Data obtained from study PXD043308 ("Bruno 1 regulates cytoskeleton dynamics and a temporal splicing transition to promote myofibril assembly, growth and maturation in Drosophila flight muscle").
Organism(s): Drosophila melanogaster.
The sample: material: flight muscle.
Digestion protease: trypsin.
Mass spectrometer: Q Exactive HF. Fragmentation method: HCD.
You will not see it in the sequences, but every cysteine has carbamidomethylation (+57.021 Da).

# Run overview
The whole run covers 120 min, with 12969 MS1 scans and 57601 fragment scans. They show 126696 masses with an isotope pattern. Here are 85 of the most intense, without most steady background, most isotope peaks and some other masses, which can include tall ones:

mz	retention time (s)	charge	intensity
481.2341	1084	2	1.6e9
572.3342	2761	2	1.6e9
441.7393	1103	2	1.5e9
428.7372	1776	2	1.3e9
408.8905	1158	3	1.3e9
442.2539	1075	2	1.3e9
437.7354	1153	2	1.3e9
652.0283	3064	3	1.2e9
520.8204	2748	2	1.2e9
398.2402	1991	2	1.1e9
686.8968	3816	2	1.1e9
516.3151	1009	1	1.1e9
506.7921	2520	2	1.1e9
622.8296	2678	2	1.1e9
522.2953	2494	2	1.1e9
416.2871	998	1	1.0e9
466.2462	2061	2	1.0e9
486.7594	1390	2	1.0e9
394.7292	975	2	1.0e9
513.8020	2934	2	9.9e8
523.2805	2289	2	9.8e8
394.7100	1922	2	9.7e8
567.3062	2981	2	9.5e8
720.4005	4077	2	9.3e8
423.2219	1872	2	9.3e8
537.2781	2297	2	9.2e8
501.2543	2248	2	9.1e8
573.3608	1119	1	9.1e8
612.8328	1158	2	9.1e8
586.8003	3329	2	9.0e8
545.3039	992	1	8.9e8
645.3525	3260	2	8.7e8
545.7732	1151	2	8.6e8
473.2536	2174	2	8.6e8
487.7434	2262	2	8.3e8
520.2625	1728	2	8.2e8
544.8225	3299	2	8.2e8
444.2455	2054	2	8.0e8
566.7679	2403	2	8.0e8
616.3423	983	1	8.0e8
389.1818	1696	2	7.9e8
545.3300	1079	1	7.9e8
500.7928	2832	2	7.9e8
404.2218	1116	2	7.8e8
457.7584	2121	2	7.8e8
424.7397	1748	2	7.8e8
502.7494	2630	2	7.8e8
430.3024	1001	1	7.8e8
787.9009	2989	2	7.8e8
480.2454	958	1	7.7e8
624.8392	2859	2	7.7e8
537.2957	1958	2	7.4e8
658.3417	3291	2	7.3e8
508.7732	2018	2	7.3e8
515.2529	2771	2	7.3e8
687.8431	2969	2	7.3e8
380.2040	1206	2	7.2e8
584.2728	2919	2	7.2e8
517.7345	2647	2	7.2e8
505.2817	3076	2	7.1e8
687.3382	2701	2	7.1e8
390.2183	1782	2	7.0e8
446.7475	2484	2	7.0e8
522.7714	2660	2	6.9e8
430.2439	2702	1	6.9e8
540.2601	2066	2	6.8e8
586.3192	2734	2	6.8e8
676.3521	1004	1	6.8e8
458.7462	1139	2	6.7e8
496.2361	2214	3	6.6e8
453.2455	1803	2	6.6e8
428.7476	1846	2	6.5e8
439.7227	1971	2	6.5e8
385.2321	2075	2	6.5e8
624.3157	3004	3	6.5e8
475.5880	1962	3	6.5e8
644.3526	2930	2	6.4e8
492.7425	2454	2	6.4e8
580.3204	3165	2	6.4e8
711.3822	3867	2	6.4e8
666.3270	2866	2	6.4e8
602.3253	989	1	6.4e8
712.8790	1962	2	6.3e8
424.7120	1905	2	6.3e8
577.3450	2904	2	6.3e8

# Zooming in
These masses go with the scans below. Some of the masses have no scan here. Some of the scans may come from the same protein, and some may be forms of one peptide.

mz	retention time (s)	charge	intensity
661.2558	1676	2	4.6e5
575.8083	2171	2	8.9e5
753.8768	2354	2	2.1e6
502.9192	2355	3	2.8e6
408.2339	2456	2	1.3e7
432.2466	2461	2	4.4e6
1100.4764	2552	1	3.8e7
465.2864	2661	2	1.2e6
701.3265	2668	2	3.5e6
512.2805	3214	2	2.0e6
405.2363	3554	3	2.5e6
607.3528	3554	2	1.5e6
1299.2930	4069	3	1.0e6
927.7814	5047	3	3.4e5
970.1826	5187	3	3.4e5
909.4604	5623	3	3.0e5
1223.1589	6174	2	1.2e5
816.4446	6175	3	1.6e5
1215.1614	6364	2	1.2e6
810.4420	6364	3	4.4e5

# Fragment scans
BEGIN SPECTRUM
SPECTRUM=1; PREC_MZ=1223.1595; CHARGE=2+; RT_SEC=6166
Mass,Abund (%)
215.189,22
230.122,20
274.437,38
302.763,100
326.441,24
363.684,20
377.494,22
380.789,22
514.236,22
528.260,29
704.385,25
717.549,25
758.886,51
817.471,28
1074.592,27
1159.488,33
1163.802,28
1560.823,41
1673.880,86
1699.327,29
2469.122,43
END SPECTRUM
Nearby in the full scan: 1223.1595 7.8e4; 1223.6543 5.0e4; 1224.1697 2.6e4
Matched peaks:
704.385,y6
817.471,y7
1074.592,y10
1560.823,y14
1673.880,y15
Candidates, best first:
- LLPTM(ox)SILDEELSAVIESLLDK - tentative
Protein: GH25853p (Dmel\CG10132, Q9VIU8), if the peptide is right

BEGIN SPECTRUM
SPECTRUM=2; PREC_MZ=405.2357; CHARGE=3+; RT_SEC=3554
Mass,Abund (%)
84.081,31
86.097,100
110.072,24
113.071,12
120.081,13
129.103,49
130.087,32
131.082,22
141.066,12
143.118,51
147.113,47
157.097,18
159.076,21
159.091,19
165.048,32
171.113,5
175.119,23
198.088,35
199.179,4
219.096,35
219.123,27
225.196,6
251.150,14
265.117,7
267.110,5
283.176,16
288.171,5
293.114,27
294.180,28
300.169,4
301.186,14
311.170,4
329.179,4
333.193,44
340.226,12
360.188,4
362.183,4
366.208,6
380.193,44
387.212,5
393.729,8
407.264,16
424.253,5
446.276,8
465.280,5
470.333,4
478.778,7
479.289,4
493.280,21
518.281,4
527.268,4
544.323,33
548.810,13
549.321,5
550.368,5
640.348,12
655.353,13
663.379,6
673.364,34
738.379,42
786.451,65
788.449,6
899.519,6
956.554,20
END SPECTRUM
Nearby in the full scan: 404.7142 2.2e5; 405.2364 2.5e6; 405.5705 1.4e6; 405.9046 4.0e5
Matched peaks:
84.081,imm K-NH3
86.097,imm L/I
110.072,imm H
120.081,imm F
129.103,a2
130.087,y1-NH3
131.082,GT-CO internal
141.066,GT-H2O internal
143.118,GI-CO internal
147.113,y1
157.097,b2
159.076,GT internal
171.113,GI internal
251.150,HL internal
267.110,EH internal
294.180,y2
329.179,GTGI internal
362.183,LEH-H2O internal
380.193,LEH internal
393.729,y6++
407.264,y3
478.778,y8++
493.280,ILEH internal
544.323,y4
548.810,y10-H2O++
655.353,y5-H2O
673.364,y5
786.451,y6
956.554,y8
Candidates, best first:
- VGTGILEHLFK - firm
Protein: NAD(+) hydrolase sarm1 (Sarm, Q6IDD9)

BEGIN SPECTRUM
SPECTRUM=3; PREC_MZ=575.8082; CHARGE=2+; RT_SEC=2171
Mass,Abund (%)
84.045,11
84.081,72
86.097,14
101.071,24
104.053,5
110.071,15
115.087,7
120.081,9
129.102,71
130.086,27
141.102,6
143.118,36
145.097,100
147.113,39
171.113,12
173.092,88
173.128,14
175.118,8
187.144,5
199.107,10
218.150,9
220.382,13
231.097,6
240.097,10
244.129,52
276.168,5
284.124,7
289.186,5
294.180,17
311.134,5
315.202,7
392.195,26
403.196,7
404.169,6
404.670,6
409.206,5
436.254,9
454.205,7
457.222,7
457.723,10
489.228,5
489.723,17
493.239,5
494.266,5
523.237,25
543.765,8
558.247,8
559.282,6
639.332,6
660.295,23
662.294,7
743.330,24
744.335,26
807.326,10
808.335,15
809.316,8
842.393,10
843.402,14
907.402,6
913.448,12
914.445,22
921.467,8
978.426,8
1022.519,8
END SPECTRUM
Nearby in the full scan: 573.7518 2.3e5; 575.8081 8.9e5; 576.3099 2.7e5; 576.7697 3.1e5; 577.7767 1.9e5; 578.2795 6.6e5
Matched peaks:
84.045,imm E-H2O
84.081,imm K-NH3
86.097,imm L/I
120.081,imm F
129.102,y1-H2O
130.086,y1-NH3
147.113,y1
218.150,y2
244.129,b5++
289.186,y3
436.254,y4
921.467,y9
1022.519,y10
Candidates, best first:
- KTGEADIFAAK - firm
Protein: Large ribosomal subunit protein eL6 (RpL6, Q9V9W3)

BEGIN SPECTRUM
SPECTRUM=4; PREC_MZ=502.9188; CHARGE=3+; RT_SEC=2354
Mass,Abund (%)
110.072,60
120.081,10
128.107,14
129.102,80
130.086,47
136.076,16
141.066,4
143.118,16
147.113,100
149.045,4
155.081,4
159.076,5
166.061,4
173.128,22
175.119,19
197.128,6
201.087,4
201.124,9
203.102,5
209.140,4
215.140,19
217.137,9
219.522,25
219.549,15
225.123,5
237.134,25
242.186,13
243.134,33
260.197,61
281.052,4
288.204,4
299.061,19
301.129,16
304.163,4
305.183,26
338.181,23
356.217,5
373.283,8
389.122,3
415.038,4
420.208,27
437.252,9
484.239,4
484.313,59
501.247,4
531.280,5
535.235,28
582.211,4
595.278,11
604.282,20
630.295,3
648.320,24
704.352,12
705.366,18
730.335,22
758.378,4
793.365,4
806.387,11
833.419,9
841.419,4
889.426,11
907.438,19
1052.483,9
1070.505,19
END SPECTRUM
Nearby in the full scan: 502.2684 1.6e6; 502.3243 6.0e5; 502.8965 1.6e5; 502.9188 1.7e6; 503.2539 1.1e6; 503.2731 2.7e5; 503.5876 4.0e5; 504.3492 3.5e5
Matched peaks:
110.072,imm H
129.102,y1-H2O
130.086,y1-NH3
136.076,imm Y
141.066,TG-H2O internal
147.113,y1
159.076,TG internal
173.128,a2
197.128,TL-H2O internal
201.124,b2
209.140,VH-CO internal
215.140,TL internal
237.134,VH internal
301.129,HY internal
305.183,y3
338.181,TVH internal
420.208,y4
437.252,b4
501.247,TVHY internal
535.235,y5
595.278,y11-H2O++
604.282,y11++
630.295,b12++
648.320,y6
758.378,b7
806.387,y8
841.419,b8-H2O
889.426,y9-H2O
907.438,y9
1052.483,y10-H2O
1070.505,y10
Candidates, best first:
- VTVHYTGTLDDGTK - firm
Protein: Peptidyl-prolyl cis-trans isomerase Fkbp12 (Fkbp12, P48375)

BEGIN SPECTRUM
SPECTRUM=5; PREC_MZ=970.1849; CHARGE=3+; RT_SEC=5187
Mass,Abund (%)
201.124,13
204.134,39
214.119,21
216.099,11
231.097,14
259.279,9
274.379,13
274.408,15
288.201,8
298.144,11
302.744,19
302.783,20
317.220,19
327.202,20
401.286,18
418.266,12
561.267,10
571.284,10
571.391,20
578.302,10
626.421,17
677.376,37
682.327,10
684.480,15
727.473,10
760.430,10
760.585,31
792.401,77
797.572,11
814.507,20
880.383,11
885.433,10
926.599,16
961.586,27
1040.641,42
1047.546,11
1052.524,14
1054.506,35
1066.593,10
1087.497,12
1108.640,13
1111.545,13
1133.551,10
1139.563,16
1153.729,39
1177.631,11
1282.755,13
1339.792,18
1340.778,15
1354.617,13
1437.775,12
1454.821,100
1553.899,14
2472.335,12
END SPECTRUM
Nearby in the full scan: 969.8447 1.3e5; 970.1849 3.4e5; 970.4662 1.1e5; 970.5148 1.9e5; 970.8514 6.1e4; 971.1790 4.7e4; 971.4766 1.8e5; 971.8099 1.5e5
Matched peaks:
216.099,SQ internal
288.201,y2
401.286,y3
561.267,b5-NH3
571.391,y5
578.302,b5
677.376,b6
684.480,y6
792.401,b7
797.572,y7
926.599,y8
1040.641,y9
1052.524,b9
1111.545,a10
1139.563,b10
1153.729,y10
1282.755,y11
1339.792,y12
1354.617,b12
1437.775,y13-NH3
1454.821,y13
1553.899,y14
Candidates, best first:
- LHAQQVDPYSSQVN(deam)GELNELLAVLLR at M+1 - good
Protein: GH25853p (Dmel\CG10132, Q9VIU8)

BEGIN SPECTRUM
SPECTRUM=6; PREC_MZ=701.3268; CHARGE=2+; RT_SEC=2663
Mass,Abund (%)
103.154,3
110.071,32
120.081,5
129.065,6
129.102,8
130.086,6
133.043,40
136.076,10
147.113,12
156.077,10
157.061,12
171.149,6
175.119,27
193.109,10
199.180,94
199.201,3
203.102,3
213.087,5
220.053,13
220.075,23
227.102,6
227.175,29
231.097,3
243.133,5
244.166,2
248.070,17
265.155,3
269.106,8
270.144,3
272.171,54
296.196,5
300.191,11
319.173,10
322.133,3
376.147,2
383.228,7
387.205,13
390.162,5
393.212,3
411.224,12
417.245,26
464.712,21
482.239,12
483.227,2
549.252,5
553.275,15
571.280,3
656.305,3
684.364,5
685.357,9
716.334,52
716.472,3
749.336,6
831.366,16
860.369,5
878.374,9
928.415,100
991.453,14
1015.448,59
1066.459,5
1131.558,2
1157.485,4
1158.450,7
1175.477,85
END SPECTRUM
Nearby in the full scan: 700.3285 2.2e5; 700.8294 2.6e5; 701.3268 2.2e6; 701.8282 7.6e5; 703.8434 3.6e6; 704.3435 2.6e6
Matched peaks:
133.043,imm C(cam)
136.076,imm Y
175.119,y1
199.180,a2
213.087,PD internal
220.075,CS-CO internal
227.175,b2
248.070,CS internal
319.173,y3
376.147,PDY internal
387.205,b3
464.712,y8++
482.239,y4
553.275,y5
716.334,y6
831.366,y7
928.415,y8
1015.448,y9
1158.450,y10-NH3
1175.477,y10
Candidates, best first:
- LICSPDYAYGSR - firm
Protein: Peptidyl-prolyl cis-trans isomerase Fkbp12 (Fkbp12, P48375)

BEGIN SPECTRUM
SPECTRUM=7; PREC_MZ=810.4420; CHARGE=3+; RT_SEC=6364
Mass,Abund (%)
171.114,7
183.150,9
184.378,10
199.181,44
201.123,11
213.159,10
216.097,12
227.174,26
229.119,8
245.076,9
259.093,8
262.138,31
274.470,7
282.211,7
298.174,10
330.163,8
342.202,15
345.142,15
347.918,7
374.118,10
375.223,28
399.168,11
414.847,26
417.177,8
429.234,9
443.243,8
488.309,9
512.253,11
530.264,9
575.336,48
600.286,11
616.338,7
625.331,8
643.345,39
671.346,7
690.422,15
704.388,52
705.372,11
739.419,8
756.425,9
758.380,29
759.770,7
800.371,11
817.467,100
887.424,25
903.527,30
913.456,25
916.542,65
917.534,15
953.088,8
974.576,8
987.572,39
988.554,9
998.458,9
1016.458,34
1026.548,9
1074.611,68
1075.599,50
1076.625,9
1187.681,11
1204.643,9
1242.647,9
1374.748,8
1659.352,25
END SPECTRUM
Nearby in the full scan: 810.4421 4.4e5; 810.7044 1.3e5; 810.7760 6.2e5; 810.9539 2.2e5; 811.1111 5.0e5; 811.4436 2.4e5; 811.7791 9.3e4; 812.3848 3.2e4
Matched peaks:
171.114,AV internal
199.181,a2
201.123,SI internal
213.159,VI internal
227.174,b2
229.119,LD internal
245.076,DE internal
259.093,EE internal
262.138,y2
342.202,ILD internal
374.118,DEE internal
375.223,y3
417.177,PTMS internal
429.234,SILD internal
488.309,y4
530.264,PTMSI internal
575.336,y5
625.331,b6-H2O
643.345,b6
704.388,y6
756.425,b7
817.467,y7
916.542,y8
987.572,y9
1074.611,y10
1187.681,y11
1242.647,b11
Candidates, best first:
- LLPTMSILDEELSAVIESLLDK - firm
Protein: GH25853p (Dmel\CG10132, Q9VIU8)

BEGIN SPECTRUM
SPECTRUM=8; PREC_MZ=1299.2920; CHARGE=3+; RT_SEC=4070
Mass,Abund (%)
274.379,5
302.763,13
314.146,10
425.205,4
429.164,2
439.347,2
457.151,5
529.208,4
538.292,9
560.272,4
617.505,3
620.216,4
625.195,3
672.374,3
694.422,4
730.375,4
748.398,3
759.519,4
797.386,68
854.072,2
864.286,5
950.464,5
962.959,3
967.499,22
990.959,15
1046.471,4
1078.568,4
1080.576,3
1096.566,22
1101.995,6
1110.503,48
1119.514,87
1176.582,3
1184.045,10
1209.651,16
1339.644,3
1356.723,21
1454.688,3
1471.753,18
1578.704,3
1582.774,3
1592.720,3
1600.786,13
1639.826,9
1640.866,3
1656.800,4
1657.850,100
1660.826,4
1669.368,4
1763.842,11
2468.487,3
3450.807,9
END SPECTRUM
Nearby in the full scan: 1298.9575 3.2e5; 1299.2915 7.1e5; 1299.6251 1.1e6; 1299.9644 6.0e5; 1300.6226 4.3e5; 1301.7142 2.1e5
Matched peaks: none made
Candidates, best first: no peptide assigned

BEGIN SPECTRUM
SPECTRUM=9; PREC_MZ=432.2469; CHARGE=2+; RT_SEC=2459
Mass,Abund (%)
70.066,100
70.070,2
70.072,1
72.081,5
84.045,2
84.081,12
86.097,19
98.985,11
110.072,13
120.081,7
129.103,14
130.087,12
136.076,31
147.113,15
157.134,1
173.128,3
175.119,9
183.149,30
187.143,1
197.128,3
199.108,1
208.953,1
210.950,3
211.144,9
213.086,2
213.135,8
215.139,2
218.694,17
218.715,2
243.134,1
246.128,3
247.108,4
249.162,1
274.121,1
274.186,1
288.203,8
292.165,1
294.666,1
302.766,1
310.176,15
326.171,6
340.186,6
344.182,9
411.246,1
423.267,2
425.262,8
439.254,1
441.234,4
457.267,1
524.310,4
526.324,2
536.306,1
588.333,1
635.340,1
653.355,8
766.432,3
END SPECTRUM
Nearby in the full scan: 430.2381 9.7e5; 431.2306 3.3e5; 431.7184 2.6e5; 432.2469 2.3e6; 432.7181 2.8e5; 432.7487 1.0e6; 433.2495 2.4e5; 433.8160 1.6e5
Matched peaks:
70.066,imm P
84.045,imm E-H2O
84.081,imm K-NH3
86.097,imm L/I
129.103,y1-H2O
130.087,y1-NH3
136.076,imm Y
147.113,y1
183.149,a2
187.143,TL-CO internal
197.128,TL-H2O internal
211.144,b2
215.139,TL internal
243.134,LE internal
292.165,y2-H2O
310.176,y2
326.171,LET-H2O internal
340.186,b3
344.182,LET internal
423.267,y3
441.234,b4
457.267,LETL internal
524.310,y4
536.306,b5-H2O
635.340,y5-H2O
653.355,y5
766.432,y6
Candidates, best first:
- PLETLYK - good
Protein: RE20510p (tmn, Q8I0D4)

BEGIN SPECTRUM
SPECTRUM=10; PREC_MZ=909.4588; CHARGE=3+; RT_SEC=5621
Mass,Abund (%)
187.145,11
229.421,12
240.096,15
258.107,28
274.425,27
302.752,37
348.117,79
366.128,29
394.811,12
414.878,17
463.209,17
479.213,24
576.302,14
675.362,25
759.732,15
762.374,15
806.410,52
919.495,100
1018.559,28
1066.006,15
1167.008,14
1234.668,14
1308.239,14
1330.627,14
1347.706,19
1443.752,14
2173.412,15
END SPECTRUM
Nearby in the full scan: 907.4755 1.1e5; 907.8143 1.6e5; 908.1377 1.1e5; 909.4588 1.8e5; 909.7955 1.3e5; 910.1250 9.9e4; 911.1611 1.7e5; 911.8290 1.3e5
Matched peaks:
240.096,EQ-H2O internal
258.107,EQ internal
348.117,b3-H2O
366.128,b3
479.213,b4
675.362,y6
762.374,b7-H2O
806.410,y7
919.495,y8
1018.559,y9
1347.706,y12
1443.752,y13-NH3
Candidates, best first:
- DSYLTTVVEQEINNTVLMSQELAK at M+1 - good
Protein: GH25853p (Dmel\CG10132, Q9VIU8)

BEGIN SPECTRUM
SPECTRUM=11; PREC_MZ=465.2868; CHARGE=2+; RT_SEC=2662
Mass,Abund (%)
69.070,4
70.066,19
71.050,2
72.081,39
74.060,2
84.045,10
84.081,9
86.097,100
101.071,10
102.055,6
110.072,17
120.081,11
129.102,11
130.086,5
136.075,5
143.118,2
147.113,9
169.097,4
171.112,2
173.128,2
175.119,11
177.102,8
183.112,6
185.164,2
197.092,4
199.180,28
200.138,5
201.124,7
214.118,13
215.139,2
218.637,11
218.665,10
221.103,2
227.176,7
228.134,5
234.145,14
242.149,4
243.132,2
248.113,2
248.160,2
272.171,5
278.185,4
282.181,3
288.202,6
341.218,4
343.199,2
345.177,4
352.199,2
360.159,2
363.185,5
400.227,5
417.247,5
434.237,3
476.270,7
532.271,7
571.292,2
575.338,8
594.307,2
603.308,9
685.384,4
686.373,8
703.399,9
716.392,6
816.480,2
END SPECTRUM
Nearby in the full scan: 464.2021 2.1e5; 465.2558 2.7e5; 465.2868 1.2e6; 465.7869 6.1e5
Matched peaks:
72.081,imm V
84.045,imm E-H2O
84.081,imm K-NH3
86.097,imm L/I
101.071,imm Q
102.055,imm E
129.102,y1-H2O
130.086,y1-NH3
147.113,y1
199.180,a2
200.138,QV-CO internal
215.139,LE-CO internal
227.176,b2
228.134,QV internal
234.145,y2
242.149,LQ internal
243.132,LE internal
341.218,LQV internal
343.199,y6-H2O++
345.177,y3-H2O
352.199,y6++
363.185,y3
400.227,y7-NH3++
476.270,y4
575.338,y5
685.384,y6-H2O
686.373,y6-NH3
703.399,y6
816.480,y7
Candidates, best first:
- ILQVLESK - firm
Protein: GH25853p (Dmel\CG10132, Q9VIU8)

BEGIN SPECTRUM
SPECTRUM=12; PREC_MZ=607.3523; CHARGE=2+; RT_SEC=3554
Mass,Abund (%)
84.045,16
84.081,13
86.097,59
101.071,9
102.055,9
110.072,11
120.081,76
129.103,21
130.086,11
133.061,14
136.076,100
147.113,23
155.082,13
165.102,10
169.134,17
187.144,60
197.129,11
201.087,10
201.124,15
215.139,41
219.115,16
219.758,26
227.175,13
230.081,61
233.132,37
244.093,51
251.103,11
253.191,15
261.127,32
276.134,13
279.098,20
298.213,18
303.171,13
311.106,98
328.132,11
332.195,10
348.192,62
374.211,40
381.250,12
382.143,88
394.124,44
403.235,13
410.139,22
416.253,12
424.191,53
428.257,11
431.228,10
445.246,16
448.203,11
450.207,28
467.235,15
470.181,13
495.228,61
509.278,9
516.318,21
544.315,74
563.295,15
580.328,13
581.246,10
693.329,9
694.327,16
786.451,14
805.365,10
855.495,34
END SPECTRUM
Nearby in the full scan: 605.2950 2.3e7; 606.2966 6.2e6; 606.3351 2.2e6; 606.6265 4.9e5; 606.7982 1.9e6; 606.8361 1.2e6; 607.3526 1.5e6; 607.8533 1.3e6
The same neutral mass as scan 2, in a different charge state and at about the same time. The peaks in common include that scan's y1, y4 and y6.
Matched peaks:
84.045,imm E-H2O
84.081,imm K-NH3
86.097,imm L/I
102.055,imm E
110.072,imm H
120.081,imm F
129.103,a2
130.086,y1-NH3
147.113,y1
428.257,b5
544.315,y4
786.451,y6
Candidates, best first:
- VGTGILEHLFK - tentative
- LLAEQEARRK - speculative
Protein: NAD(+) hydrolase sarm1 (Sarm, Q6IDD9), if the peptide is right

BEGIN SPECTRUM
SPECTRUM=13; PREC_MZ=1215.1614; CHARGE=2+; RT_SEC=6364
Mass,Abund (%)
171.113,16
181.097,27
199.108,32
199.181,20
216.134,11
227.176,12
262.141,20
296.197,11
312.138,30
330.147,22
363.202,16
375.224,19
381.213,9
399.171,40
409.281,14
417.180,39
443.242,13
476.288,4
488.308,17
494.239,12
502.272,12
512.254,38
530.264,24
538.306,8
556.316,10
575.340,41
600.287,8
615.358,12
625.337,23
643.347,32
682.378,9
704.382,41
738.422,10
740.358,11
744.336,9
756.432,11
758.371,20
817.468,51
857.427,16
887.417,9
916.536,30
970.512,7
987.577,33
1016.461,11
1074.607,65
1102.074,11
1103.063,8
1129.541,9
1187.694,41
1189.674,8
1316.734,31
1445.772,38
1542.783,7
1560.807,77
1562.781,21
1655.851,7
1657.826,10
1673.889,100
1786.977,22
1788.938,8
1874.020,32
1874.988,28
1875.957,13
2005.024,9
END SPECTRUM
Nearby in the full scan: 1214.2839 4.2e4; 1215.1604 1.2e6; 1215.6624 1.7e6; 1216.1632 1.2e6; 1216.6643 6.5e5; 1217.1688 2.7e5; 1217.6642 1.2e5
Same neutral mass as scan 7, at another charge and at about the same time. The peaks in common include scan 7's y4, y5, y6, y7, y8, y9, y10 and y11.
Matched peaks:
171.113,AV internal
181.097,PT-H2O internal
199.108,PT internal
199.181,a2
227.176,b2
262.141,y2
312.138,PTM-H2O internal
330.147,PTM internal
375.224,y3
417.180,PTMS internal
488.308,y4
530.264,PTMSI internal
538.306,b5-H2O
556.316,b5
575.340,y5
615.358,a6
625.337,b6-H2O
643.347,b6
704.382,y6
738.422,b7-H2O
756.432,b7
817.468,y7
916.536,y8
987.577,y9
1074.607,y10
1102.074,y20++
1187.694,y11
1316.734,y12
1445.772,y13
1542.783,y14-H2O
1560.807,y14
1673.889,y15
1786.977,y16
1874.020,y17
2005.024,y18
Candidates, best first:
- LLPTMSILDEELSAVIESLLDK - firm
Protein: GH25853p (Dmel\CG10132, Q9VIU8)

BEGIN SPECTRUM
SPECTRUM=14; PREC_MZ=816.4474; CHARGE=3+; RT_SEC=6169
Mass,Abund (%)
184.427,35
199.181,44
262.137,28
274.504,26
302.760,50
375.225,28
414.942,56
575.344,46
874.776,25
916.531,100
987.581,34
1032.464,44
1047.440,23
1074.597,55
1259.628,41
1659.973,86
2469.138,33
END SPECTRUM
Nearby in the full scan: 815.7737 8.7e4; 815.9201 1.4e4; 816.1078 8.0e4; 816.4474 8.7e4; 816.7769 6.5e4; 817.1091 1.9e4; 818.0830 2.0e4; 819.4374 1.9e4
Matched peaks:
199.181,a2
262.137,y2
375.225,y3
575.344,y5
916.531,y8
987.581,y9
1074.597,y10
Candidates, best first:
- LLPTM(ox)SILDEELSAVIESLLDK at M+2 - good
Protein: GH25853p (Dmel\CG10132, Q9VIU8)

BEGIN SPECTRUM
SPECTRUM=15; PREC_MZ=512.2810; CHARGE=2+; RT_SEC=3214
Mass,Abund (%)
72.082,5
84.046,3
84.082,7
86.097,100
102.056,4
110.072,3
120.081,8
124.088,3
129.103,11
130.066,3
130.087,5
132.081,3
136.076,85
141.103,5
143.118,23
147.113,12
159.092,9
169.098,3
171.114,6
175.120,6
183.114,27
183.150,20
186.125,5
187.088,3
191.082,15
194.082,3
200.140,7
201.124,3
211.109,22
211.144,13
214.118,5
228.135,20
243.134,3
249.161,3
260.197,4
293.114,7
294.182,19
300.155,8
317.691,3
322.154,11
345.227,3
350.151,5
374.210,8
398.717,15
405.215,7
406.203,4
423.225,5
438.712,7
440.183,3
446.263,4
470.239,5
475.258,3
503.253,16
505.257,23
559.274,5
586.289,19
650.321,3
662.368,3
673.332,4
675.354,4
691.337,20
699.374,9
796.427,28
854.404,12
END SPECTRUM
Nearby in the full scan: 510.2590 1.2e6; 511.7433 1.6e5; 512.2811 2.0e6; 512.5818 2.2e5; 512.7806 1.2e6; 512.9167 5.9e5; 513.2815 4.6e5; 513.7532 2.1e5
Matched peaks:
84.046,imm E-H2O
84.082,imm K-NH3
86.097,imm L/I
102.056,imm E
120.081,imm F
129.103,y1-H2O
130.087,y1-NH3
136.076,imm Y
147.113,y1
183.150,PL-CO internal
200.140,a2
211.109,b2-NH3
211.144,PL internal
228.135,b2
293.114,YE internal
294.182,y2
374.210,PLY internal
398.717,y6++
405.215,y3-H2O
406.203,y3-NH3
423.225,y3
440.183,YEF internal
503.253,PLYE internal
586.289,y4
650.321,PLYEF internal
699.374,y5
796.427,y6
Candidates, best first:
- LNPLYEFK - firm
Protein: RE20510p (tmn, Q8I0D4)

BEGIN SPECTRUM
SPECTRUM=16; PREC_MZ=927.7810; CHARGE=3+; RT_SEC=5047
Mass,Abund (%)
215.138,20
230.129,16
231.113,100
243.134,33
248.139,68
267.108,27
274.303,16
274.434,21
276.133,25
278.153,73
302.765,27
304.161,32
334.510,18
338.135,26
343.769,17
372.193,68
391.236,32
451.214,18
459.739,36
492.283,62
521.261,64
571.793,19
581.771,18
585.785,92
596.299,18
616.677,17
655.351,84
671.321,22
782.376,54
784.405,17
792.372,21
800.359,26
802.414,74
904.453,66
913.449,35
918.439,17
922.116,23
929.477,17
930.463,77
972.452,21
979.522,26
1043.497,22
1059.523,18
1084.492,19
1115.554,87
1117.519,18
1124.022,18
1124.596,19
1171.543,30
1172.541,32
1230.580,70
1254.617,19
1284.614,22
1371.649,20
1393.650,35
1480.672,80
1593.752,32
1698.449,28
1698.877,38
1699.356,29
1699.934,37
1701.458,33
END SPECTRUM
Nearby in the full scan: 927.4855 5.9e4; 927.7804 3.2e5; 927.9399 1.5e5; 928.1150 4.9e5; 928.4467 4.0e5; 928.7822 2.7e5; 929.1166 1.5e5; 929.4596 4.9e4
Matched peaks:
215.138,TL internal
243.134,LE internal
248.139,a2
267.108,HE internal
276.133,b2
278.153,y2
372.193,b3-NH3
391.236,y3
492.283,y4
521.261,b8-H2O++
585.785,b9-H2O++
655.351,y5
784.405,y6-H2O
802.414,y6
904.453,b7-H2O
913.449,y7-NH3
930.463,y7
1059.523,b8
1115.554,y9
1124.022,y18-NH3++
1171.543,b9-NH3
1172.541,b9-NH3 M+1
1230.580,y10
1284.614,b10-NH3
1371.649,b11-NH3
1393.650,y11
1480.672,y12
1593.752,y13
Candidates, best first:
- QFLEQYLHELSYDGQQFYTLMK - firm
Protein: GH25853p (Dmel\CG10132, Q9VIU8)

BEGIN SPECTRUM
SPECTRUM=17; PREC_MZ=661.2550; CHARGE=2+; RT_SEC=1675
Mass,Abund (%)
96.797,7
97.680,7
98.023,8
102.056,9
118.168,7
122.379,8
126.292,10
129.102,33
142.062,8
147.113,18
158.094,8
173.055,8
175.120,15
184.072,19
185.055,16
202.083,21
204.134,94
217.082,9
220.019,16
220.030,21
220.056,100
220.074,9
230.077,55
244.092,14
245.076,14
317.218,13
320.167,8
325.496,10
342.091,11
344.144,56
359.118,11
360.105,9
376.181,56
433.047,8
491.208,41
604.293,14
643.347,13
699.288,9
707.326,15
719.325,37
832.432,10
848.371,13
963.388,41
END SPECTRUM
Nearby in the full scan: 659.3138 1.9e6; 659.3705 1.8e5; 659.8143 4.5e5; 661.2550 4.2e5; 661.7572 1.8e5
Matched peaks:
102.056,imm E
129.102,y1-H2O
147.113,y1
173.055,DG internal
202.083,a2
204.134,y2
217.082,DE-CO internal
230.077,b2
245.076,DE internal
342.091,b3-NH3
344.144,DLD internal
359.118,b3
360.105,DED internal
376.181,y4
491.208,y5
604.293,y6
719.325,y7
848.371,y8
963.388,y9
Candidates, best first:
- NDEDEDLDGDGK - firm
Protein: RE20510p (tmn, Q8I0D4)

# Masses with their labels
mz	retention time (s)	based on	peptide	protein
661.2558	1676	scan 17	NDEDEDLDGDGK	tmn
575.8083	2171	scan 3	KTGEADIFAAK	RpL6
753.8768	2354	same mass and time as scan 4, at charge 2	VTVHYTGTLDDGTK	Fkbp12
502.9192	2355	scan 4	VTVHYTGTLDDGTK	Fkbp12
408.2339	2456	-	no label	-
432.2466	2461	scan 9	PLETLYK	tmn
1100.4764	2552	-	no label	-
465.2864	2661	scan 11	ILQVLESK	GH25853p (Q9VIU8)
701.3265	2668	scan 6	LICSPDYAYGSR	Fkbp12
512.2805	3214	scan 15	LNPLYEFK	tmn
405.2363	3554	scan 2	VGTGILEHLFK	Sarm
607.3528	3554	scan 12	VGTGILEHLFK (uncertain)	Sarm, if the peptide is right
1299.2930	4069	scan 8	no label	-
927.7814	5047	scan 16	QFLEQYLHELSYDGQQFYTLMK	GH25853p (Q9VIU8)
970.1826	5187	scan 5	LHAQQVDPYSSQVN(deam)GELNELLAVLLR at M+1	GH25853p (Q9VIU8)
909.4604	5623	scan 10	DSYLTTVVEQEINNTVLMSQELAK at M+1	GH25853p (Q9VIU8)
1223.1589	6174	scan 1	LLPTM(ox)SILDEELSAVIESLLDK (uncertain)	GH25853p (Q9VIU8), if the peptide is right
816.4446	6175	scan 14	LLPTM(ox)SILDEELSAVIESLLDK at M+2	GH25853p (Q9VIU8)
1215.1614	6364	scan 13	LLPTMSILDEELSAVIESLLDK	GH25853p (Q9VIU8)
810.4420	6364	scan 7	LLPTMSILDEELSAVIESLLDK	GH25853p (Q9VIU8)

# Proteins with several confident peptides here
- Scans 4 and 6: 2 peptides of Peptidyl-prolyl cis-trans isomerase Fkbp12 (Fkbp12, P48375). These scans cover residues 23-36 and 75-86 of its 108 residues.
- Scans 5, 7, 10, 11, 13, 14 and 16: 5 peptides of GH25853p (Dmel\CG10132, Q9VIU8). These scans cover residues 291-316, 324-347, 395-416, 708-715 and 905-926 of its 1361 residues. Scan 1 may belong here too.
- Scans 9, 15 and 17: 3 peptides of RE20510p (tmn, Q8I0D4). These scans cover residues 241-252, 549-555 and 884-891 of its 952 residues.